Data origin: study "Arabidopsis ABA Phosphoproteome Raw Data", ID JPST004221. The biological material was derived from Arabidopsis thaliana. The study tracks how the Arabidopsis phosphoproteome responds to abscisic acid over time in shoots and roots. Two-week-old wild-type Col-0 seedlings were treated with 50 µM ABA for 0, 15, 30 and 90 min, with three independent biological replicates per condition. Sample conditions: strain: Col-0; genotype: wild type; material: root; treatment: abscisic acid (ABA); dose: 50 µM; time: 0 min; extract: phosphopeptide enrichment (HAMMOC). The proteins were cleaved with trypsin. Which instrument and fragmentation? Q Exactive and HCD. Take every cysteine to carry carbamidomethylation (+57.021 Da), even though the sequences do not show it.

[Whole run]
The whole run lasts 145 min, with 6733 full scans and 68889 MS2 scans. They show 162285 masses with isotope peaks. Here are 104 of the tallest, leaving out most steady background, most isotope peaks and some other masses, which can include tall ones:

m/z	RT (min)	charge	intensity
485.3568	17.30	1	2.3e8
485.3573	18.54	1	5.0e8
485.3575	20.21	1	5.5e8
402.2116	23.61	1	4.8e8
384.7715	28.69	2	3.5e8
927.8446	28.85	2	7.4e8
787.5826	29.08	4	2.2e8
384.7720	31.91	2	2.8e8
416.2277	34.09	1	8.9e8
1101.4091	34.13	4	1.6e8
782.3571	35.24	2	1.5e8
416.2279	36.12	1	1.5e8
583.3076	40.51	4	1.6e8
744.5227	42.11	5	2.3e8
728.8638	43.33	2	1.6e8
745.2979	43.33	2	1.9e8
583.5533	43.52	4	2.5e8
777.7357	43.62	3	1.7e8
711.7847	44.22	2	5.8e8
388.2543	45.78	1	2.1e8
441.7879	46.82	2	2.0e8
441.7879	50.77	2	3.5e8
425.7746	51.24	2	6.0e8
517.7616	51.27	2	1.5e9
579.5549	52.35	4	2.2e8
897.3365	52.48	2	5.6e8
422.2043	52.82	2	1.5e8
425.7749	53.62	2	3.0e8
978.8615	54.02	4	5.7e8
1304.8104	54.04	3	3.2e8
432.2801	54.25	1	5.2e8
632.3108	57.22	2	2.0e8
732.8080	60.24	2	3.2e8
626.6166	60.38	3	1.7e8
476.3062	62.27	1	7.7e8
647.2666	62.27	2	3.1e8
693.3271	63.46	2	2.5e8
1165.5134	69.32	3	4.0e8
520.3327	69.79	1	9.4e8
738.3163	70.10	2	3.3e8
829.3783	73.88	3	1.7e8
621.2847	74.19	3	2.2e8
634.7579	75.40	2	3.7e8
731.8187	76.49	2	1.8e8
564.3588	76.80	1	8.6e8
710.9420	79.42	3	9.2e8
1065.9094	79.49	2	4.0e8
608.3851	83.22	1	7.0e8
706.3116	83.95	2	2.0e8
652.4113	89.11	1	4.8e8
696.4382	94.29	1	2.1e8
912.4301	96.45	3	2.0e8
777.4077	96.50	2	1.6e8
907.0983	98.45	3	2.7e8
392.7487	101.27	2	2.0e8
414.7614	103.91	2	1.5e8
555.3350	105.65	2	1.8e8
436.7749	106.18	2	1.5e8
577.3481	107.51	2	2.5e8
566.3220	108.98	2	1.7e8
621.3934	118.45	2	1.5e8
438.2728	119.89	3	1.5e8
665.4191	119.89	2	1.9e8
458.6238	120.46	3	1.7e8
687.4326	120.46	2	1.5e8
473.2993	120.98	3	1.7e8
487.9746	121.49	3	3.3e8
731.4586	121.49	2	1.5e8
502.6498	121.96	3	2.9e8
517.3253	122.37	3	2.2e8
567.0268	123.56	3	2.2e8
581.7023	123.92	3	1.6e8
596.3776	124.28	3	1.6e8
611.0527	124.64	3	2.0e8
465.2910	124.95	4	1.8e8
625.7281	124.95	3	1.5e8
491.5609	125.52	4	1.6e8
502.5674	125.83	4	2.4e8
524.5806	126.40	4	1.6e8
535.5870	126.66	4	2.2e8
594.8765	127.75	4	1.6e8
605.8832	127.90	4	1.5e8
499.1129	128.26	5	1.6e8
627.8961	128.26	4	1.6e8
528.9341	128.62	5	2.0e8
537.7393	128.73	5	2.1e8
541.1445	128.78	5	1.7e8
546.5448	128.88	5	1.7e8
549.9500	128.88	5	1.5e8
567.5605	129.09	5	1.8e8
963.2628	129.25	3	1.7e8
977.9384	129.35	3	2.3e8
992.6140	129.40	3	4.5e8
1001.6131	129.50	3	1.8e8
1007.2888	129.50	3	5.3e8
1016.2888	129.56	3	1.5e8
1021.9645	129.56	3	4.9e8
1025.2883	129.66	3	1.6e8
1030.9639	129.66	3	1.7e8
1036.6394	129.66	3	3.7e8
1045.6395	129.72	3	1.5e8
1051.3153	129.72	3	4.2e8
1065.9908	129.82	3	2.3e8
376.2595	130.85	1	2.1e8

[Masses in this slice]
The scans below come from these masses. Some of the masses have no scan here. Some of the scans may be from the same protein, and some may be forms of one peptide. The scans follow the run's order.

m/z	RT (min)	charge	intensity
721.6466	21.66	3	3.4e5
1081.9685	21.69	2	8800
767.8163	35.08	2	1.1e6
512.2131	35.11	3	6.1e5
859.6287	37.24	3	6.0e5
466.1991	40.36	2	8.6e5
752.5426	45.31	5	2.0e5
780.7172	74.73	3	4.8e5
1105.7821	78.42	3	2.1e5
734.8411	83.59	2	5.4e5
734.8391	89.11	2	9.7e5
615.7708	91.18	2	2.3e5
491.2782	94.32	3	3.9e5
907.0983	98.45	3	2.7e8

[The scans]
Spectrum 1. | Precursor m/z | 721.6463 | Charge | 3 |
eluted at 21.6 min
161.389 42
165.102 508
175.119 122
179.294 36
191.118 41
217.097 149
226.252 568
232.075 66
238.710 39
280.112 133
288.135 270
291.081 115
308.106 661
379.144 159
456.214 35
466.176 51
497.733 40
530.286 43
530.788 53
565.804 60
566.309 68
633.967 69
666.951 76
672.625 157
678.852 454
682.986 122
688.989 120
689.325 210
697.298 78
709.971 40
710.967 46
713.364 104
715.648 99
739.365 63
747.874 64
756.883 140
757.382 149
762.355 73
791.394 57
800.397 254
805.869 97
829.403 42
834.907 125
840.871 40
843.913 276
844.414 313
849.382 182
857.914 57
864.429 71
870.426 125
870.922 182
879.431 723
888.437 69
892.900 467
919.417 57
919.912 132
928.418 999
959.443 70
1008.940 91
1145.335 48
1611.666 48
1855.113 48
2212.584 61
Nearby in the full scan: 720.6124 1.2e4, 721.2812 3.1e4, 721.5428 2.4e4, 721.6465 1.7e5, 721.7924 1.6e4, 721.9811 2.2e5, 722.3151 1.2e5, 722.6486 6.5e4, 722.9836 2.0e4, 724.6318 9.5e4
Assigned peaks: 928.42: y17²⁺ | 879.43: y17-H3PO4²⁺ | 308.11: b2 | 892.90: y16²⁺ | 678.85: y12²⁺ | 844.41: y16-H3PO4²⁺ 13C | 843.91: y16-H3PO4²⁺ | 800.40: y15-H3PO4²⁺ | 689.33: p-H3PO4³⁺ 13C | 849.38: y15²⁺ | 379.14: b3 | 672.63: y18³⁺ | 757.38: y14-H3PO4²⁺ 13C | 756.88: y14-H3PO4²⁺ | 280.11: a2 | 919.91: y17-NH3²⁺ | 175.12: y1 | 688.99: p-H3PO4³⁺ | 713.36: y13-H3PO4²⁺ | 715.65: p-H2O³⁺ | 805.87: y14²⁺ | 762.36: y13²⁺ | 959.44: y18-H3PO4²⁺ | 566.31: y10²⁺ 13C | 232.08: int CA | 565.80: y10²⁺ | 919.42: y17-H2O²⁺ | 530.79: y9²⁺ 13C | 466.18: b4 | 530.29: y9²⁺ | 840.87: y15-NH3²⁺
Likeliest peptide: FCASSSS[Phospho]PEASSSQRPNKR 0.99

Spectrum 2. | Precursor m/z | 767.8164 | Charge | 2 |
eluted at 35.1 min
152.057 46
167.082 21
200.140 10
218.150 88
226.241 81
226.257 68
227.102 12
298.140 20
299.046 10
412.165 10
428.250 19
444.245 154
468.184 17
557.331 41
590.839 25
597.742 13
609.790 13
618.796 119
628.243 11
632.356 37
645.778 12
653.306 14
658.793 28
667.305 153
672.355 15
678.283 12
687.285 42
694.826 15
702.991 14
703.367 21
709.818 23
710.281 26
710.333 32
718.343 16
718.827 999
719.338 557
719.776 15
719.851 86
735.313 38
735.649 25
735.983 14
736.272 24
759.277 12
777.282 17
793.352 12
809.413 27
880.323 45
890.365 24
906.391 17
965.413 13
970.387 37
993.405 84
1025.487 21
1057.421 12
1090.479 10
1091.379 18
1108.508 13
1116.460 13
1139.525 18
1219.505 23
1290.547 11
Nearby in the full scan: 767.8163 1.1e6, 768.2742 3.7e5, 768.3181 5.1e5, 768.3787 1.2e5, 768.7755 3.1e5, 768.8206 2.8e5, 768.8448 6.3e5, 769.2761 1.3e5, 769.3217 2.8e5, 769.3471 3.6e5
Assigned peaks: 718.83: p-H3PO4²⁺ | 444.25: y4 | 618.80: y11²⁺ | 218.15: y2 | 993.41: b9-H3PO4 | 880.32: b8-H3PO4 | 557.33: y5 | 809.41: y7 | 1219.51: b11-H3PO4 | 1025.49: y9 | 298.14: int PEA | 1091.38: b9 | 1139.53: y10 | 468.18: int NSEH | 672.36: y6 | 653.31: y12-H3PO4²⁺ | 609.79: y11-H2O²⁺ | 227.10: int PE | 645.78: b12-H3PO4²⁺ | 1290.55: b12-H3PO4 | 628.24: b6-H3PO4 | 299.05: b2 | 412.17: b4-H3PO4 | 200.14: y2-H2O
Likeliest peptide: MS[Phospho]PNSEHDIPEAK 0.99

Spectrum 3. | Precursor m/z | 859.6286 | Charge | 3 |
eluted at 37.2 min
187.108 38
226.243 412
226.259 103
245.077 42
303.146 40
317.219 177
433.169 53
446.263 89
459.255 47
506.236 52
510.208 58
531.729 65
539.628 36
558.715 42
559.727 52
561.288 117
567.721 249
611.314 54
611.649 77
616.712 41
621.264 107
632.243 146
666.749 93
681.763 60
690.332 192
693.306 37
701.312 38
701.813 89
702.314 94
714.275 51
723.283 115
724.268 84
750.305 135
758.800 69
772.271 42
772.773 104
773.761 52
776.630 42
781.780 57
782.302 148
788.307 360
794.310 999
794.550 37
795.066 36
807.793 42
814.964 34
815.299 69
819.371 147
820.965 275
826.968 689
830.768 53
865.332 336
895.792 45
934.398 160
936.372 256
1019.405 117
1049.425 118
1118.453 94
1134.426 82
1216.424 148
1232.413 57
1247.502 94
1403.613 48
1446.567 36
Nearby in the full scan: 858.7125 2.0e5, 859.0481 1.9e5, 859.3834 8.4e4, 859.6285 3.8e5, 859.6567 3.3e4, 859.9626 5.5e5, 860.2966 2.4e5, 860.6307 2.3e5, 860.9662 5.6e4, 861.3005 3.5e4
Assigned peaks: 826.97: p-H3PO4³⁺ | 865.33: b7 | 936.37: b8 | 567.72: b10-H3PO4²⁺ | 690.33: y6 | 317.22: y3 | 934.40: y8 | 1216.42: y10 | 819.37: y7 | 632.24: b11-H3PO4²⁺ | 750.31: b6 | 1049.43: y9 | 1019.41: b9-H3PO4 | 561.29: y5 | 621.26: b5 | 1247.50: y11-H3PO4 | 1118.45: y10-H3PO4 | 446.26: y4 | 1134.43: b10-H3PO4 | 681.76: y12-H3PO4²⁺ | 510.21: b9-H3PO4²⁺ | 1232.41: b10 | 830.77: b14-H3PO4²⁺ | 433.17: b7²⁺ | 506.24: b4 | 559.73: y10-H3PO4²⁺ | 245.08: int ED | 807.79: y14-H3PO4²⁺ | 772.27: y13-H3PO4²⁺ | 616.71: b10²⁺ | 303.15: b2-NH3
Likeliest peptide: YRGEDEDAT[Phospho]DES[Phospho]DDEEDEGLK 0.99

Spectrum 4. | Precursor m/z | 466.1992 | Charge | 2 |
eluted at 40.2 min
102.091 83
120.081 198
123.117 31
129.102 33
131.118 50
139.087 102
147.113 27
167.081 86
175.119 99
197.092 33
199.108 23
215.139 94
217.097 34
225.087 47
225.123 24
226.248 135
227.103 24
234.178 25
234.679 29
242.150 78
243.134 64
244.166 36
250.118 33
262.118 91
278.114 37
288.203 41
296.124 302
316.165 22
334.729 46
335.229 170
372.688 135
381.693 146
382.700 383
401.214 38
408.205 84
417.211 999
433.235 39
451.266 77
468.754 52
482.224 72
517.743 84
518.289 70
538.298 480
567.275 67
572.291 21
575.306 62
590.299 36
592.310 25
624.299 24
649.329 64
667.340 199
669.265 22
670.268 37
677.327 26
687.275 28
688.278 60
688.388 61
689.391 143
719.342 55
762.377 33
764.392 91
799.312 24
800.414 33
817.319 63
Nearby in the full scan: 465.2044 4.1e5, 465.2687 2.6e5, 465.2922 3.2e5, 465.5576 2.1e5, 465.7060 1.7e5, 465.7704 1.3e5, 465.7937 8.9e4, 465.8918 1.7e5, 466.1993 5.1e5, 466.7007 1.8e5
Assigned peaks: 417.21: p-H3PO4²⁺ | 538.30: y4 | 382.70: y6²⁺ | 296.12: b3-H3PO4 | 667.34: y5 | 175.12: y1 | 764.39: y6 | 167.08: b2-H3PO4 | 451.27: y3 | 649.33: y5-H2O | 288.20: y2 | 227.10: int PE | 199.11: int PE-CO
Likeliest peptide: S[Phospho]PESYLR 0.99

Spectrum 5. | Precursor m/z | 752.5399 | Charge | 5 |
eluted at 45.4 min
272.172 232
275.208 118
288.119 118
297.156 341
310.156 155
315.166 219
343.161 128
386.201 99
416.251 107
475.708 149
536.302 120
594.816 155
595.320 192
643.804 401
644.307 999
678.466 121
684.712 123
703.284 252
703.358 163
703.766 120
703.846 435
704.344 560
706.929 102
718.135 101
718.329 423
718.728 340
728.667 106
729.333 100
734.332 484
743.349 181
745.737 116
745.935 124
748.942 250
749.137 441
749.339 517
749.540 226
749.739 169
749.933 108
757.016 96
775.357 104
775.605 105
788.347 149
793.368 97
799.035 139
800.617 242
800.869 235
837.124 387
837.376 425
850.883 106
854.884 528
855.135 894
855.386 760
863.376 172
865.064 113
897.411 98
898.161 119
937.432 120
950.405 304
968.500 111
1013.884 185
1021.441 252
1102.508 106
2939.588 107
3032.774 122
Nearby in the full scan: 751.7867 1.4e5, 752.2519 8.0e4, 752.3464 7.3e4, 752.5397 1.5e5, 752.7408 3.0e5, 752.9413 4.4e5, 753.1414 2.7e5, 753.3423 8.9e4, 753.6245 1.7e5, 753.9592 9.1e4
Assigned peaks: 749.34: p-NH3⁵⁺ 13C | 734.33: y7 | 749.14: p-NH3⁵⁺ | 950.41: y9 | 1021.44: y10 | 748.94: p-H2O⁵⁺ | 749.54: p-NH3⁵⁺ 13C2 | 315.17: a4 | 863.38: y8 | 749.74: p-NH3⁵⁺ 13C3 | 310.16: y6²⁺ | 788.35: y15²⁺ | 475.71: y9²⁺ | 799.04: b21³⁺ | 343.16: b4 | 275.21: y2 | 728.67: b19³⁺ | 775.36: b8 | 718.14: y32⁵⁺
Likeliest peptide: GDGLAM[Oxidation]TLDQHQHQLQHQEPNQSQASEN[Deamidated]GGDDKK 0.85

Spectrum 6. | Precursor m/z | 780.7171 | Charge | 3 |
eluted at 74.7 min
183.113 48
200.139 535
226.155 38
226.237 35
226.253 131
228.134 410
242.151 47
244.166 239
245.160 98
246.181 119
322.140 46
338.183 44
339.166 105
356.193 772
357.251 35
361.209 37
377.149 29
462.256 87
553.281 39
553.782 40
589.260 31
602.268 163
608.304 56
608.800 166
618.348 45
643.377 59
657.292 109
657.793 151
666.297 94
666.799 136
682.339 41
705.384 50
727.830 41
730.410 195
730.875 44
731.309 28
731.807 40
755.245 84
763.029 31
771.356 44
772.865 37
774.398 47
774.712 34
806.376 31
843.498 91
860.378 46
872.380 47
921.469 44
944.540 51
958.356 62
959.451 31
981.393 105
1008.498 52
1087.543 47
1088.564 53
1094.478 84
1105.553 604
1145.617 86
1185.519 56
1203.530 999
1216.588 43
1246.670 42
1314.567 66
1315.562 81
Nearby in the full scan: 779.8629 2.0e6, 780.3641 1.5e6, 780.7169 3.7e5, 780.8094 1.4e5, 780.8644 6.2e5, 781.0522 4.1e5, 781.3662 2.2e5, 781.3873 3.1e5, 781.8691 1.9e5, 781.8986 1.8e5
Assigned peaks: 244.17: y2 | 730.41: y7 | 981.39: b9 | 843.50: y8 | 1145.62: y12 | 1094.48: b10 | 643.38: y6 | 944.54: y9 | 1246.67: y13 | 226.16: b2 | 357.25: y3 | 774.71: p-H2O³⁺ | 589.26: b11-H2O²⁺
Likeliest peptide: KPTSS[Phospho]VDADITGGSTLSSQALPK 0.35; KPTS[Phospho]SVDADITGGSTLSSQALPK 0.35; KPT[Phospho]SSVDADITGGSTLSSQALPK 0.20
Too few site-determining ions to place the modification firmly.

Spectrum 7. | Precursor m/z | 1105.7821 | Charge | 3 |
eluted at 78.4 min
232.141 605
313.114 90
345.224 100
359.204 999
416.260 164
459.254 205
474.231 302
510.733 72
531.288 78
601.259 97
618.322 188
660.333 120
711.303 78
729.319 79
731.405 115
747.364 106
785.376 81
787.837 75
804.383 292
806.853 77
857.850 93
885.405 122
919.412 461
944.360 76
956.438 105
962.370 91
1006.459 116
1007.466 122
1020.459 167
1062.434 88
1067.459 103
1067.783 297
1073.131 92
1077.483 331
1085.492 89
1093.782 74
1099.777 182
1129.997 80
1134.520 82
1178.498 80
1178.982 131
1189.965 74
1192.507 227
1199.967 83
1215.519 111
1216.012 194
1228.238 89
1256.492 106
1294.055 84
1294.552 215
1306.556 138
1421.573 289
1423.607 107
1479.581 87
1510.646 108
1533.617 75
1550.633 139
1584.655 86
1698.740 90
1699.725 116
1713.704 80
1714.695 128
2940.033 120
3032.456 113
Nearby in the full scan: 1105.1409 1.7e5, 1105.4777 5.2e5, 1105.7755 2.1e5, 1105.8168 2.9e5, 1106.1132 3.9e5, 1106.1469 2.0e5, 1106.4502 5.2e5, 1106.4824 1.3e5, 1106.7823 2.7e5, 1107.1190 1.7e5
Assigned peaks: 359.20: y3 | 919.41: y9 | 1077.48: y11 | 474.23: y4 | 804.38: y8 | 1099.78: p-NH3³⁺ | 1020.46: y10 | 660.33: y6 | 747.36: y7 | 1189.97: b22-NH3²⁺ | 510.73: y10²⁺
Likeliest peptide: S[Phospho]SSSPLSFHSTGM[Oxidation]SLYEDNNGTN[Deamidated]GSSVDPSR with an M+1 precursor 0.90

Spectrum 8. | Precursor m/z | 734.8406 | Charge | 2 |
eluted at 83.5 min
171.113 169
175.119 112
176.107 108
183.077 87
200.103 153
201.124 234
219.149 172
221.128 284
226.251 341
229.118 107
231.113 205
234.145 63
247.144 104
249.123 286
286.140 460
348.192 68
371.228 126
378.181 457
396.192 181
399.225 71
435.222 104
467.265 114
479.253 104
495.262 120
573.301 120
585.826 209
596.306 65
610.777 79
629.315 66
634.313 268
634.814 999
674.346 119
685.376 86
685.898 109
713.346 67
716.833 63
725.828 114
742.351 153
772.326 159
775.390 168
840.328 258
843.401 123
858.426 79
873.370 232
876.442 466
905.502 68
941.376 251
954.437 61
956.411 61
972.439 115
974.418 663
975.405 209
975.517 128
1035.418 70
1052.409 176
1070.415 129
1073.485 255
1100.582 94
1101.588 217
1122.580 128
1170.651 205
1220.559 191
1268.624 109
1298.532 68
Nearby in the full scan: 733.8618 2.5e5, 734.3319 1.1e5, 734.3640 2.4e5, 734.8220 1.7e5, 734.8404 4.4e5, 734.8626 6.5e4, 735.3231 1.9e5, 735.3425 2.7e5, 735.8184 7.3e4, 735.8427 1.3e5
Assigned peaks: 974.42: y8 | 876.44: y8-H3PO4 | 378.18: b3-H2O | 249.12: b2 | 221.13: a2 | 1073.49: y9 | 201.12: int VT | 873.37: y7 | 231.11: b2-H2O | 1220.56: y10 | 396.19: b3 | 219.15: int FV-CO | 775.39: y7-H3PO4 | 772.33: y6 | 975.52: y9-H3PO4 | 1122.58: y10-H3PO4 | 573.30: y5-H3PO4 | 495.26: b4 | 674.35: y6-H3PO4 | 467.27: a4 | 725.83: p-H2O²⁺ | 175.12: y1 | 247.14: int FV | 610.78: y10²⁺ | 348.19: int TFV | 596.31: b5 | 956.41: y8-H2O
Likeliest peptide: FTFVTTTSS[Phospho]LER 0.55; FTFVTTTS[Phospho]SLER 0.40
Too few site-determining ions to place the modification firmly.

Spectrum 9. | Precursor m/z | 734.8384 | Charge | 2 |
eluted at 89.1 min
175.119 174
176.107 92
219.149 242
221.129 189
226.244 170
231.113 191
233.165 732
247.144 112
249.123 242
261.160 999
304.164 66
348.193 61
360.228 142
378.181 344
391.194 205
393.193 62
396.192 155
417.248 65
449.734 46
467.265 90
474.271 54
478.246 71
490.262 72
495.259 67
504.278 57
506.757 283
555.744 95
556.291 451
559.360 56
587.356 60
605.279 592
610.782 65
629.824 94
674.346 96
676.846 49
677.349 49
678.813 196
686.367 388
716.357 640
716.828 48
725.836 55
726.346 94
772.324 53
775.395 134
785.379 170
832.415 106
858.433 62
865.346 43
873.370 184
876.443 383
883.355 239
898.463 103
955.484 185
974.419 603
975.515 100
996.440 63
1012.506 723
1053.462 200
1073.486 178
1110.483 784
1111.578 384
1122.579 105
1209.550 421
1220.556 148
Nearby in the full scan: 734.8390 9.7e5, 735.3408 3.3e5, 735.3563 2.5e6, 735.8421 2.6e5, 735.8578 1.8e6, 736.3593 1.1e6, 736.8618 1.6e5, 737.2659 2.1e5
Assigned peaks: 974.42: y8 | 876.44: y8-H3PO4 | 378.18: b3-H2O | 249.12: b2 | 231.11: b2-H2O | 221.13: a2 | 873.37: y7 | 1073.49: y9 | 175.12: y1 | 396.19: b3 | 1220.56: y10 | 775.40: y7-H3PO4 | 1122.58: y10-H3PO4 | 975.52: y9-H3PO4 | 674.35: y6-H3PO4 | 467.27: a4 | 495.26: b4 | 304.16: y2 | 417.25: y3 | 610.78: y10²⁺ | 348.19: int TFV | 504.28: y4 | 725.84: p-H2O²⁺ | 772.32: y6
Likeliest peptide: FTFVTTTS[Phospho]SLER 0.55; FTFVTTT[Phospho]SSLER 0.35
Too few site-determining ions to place the modification firmly.

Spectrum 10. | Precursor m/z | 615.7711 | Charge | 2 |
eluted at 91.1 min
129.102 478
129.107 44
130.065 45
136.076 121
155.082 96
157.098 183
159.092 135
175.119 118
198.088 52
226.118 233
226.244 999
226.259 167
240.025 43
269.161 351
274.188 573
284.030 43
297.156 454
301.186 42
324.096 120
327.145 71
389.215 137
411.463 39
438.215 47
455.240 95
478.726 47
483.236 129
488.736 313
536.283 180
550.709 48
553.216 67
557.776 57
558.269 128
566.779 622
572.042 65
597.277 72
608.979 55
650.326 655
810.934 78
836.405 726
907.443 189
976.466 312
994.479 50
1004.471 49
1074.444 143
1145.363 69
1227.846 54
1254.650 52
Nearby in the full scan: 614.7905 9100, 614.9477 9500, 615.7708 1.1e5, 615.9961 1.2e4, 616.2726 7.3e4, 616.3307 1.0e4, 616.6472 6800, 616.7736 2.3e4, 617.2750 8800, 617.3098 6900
Assigned peaks: 836.41: y6 | 650.33: y5 | 566.78: p-H3PO4²⁺ | 274.19: y2 | 129.10: a2 | 297.16: b4-H3PO4 | 488.74: y8-H3PO4²⁺ | 976.47: y8-H3PO4 | 226.12: b3-H3PO4 | 907.44: y7 | 157.10: b2 | 536.28: y4 | 1074.44: y8 | 389.22: y3 | 159.09: immonium W | 483.24: b5-H3PO4 | 324.10: b3 | 175.12: y1 | 597.28: b6-H3PO4
Likeliest peptide: GVS[Phospho]AWNFDVR 0.99

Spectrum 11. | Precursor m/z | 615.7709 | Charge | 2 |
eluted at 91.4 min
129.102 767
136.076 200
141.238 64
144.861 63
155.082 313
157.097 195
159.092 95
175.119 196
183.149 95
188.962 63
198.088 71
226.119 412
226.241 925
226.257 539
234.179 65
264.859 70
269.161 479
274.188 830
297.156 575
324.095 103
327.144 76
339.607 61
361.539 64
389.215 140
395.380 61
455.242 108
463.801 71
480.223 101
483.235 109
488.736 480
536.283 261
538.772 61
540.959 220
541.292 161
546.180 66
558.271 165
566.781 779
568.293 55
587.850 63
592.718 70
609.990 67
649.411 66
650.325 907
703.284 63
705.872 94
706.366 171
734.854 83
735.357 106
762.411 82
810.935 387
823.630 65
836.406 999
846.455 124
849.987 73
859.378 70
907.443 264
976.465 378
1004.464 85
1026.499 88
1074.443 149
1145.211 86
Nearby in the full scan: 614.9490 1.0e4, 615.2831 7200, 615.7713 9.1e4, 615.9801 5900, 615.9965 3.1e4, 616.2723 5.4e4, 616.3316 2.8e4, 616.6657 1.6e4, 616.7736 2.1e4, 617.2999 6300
The same precursor as scan 10 and at about the same time. Recurring here: scan 10's y1, y2, y3, y4, y5, y6, y7 and y8.
Assigned peaks: 836.41: y6 | 650.33: y5 | 274.19: y2 | 566.78: p-H3PO4²⁺ | 129.10: a2 | 297.16: b4-H3PO4 | 488.74: y8-H3PO4²⁺ | 226.12: b3-H3PO4 | 976.47: y8-H3PO4 | 907.44: y7 | 536.28: y4 | 175.12: y1 | 157.10: b2 | 1074.44: y8 | 389.22: y3 | 483.24: b5-H3PO4 | 324.10: b3 | 159.09: immonium W | 859.38: b8-H3PO4
Likeliest peptide: GVS[Phospho]AWNFDVR 0.99

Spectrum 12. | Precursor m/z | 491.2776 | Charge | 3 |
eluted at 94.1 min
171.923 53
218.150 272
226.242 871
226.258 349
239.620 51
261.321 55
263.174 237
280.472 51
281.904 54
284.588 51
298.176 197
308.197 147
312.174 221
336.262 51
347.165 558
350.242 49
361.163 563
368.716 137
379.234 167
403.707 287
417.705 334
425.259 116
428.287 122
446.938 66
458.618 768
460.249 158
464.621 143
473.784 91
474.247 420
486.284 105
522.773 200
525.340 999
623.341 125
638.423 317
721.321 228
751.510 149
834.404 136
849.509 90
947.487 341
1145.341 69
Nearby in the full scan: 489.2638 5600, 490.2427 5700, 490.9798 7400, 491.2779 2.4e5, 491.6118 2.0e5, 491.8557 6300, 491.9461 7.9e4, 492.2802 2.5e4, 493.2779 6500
Assigned peaks: 525.34: y5 | 458.62: p-H3PO4³⁺ | 361.16: b5²⁺ | 474.25: b7²⁺ | 947.49: b7 | 417.71: b6²⁺ | 638.42: y6 | 218.15: y2 | 263.17: y5²⁺ | 721.32: b5 | 312.17: b5-H3PO4²⁺ | 522.77: b8²⁺ | 379.23: int PPIA | 751.51: y7 | 308.20: int LPP | 368.72: b6-H3PO4²⁺ | 834.40: b6 | 623.34: b5-H3PO4 | 428.29: y4 | 425.26: b7-H3PO4²⁺ | 486.28: b4-H3PO4 | 473.78: b8-H3PO4²⁺ | 849.51: b7-H3PO4
Likeliest peptide: LRS[Phospho]FHLLPPIAK 0.99

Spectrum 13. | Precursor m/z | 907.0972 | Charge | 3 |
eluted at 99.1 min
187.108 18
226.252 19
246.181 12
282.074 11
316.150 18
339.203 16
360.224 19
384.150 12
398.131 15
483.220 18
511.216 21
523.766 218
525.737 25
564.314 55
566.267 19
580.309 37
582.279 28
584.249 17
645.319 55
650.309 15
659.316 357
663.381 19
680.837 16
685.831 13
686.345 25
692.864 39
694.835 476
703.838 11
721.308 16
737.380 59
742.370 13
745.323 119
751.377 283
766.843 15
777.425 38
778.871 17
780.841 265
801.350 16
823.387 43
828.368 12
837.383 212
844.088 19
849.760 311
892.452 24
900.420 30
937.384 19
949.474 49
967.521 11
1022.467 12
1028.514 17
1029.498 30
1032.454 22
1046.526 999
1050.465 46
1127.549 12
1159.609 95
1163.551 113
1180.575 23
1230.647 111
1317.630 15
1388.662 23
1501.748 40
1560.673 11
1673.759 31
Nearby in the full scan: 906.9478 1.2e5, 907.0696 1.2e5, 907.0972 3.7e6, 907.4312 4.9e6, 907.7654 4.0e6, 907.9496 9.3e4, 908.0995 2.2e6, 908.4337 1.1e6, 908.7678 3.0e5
Assigned peaks: 780.84: y13²⁺ | 837.38: y14²⁺ | 745.32: y12²⁺ | 1673.76: y14 | 339.20: b4 | 680.84: b14-NH3²⁺ | 828.37: y14-H2O²⁺ | 1560.67: y13
Likeliest peptide: GPAIGS[Phospho]QGKVALAFEDNCAS[Phospho]KIGIR 0.60

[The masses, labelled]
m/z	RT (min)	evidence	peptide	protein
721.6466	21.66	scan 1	FCASSSS[Phospho]PEASSSQRPNKR	AAA+ ATPase domain-containing protein (A0A178UYB6)
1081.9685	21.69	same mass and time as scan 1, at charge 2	FCASSSS[Phospho]PEASSSQRPNKR	AAA+ ATPase domain-containing protein (A0A178UYB6)
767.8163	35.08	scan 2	MS[Phospho]PNSEHDIPEAK	Protein kinase superfamily protein (A0A1P8B4A5)
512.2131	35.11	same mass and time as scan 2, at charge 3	MS[Phospho]PNSEHDIPEAK	Protein kinase superfamily protein (A0A1P8B4A5)
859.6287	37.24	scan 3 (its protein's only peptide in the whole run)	YRGEDEDAT[Phospho]DES[Phospho]DDEEDEGLK	HSFB3 (rests on one peptide)
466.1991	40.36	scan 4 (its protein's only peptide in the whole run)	S[Phospho]PESYLR	MYB3R3 (rests on one peptide)
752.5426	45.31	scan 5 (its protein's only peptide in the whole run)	GDGLAM[Oxidation]TLDQHQHQLQHQEPNQSQASEN[Deamidated]GGDDKK	TCP22 (rests on one peptide)
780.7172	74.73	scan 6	KPTSS[Phospho]VDADITGGSTLSSQALPK (site uncertain)	AAA+ ATPase domain-containing protein (A0A178UYB6)
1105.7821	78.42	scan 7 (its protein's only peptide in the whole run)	S[Phospho]SSSPLSFHSTGM[Oxidation]SLYEDNNGTN[Deamidated]GSSVDPSR with an M+1 precursor	TCP22 (rests on one peptide)
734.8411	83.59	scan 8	FTFVTTTSS[Phospho]LER (site uncertain)	Protein kinase superfamily protein (A0A1P8B4A5)
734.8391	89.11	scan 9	FTFVTTTS[Phospho]SLER (site uncertain)	Protein kinase superfamily protein (A0A1P8B4A5)
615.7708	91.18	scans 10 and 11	GVS[Phospho]AWNFDVR	Protein kinase superfamily protein (A0A1P8B4A5)
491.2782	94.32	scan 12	LRS[Phospho]FHLLPPIAK	AAA+ ATPase domain-containing protein (A0A178UYB6)
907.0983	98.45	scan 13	GPAIGS[Phospho]QGKVALAFEDNCAS[Phospho]KIGIR (uncertain)	AAA+ ATPase domain-containing protein (A0A178UYB6), if the peptide is right

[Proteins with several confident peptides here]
- Scans 1, 6 and 12: 3 peptides of AAA+ ATPase domain-containing protein (At4g02480, A0A178UYB6). These scans cover residues 14-32, 300-311 and 577-599 of its 1265 residues. Scan 13 may belong here too.
- Scans 2, 8, 9, 10 and 11: 3 peptides of Protein kinase superfamily protein (At4g24100, A0A1P8B4A5). These scans cover residues 366-375 and 443-467 of its 725 residues.
- Scans 5 and 7: 2 peptides of Transcription factor TCP22 (TCP22, Q9C7G4). These scans cover residues 149-179 and 342-375 of its 375 residues.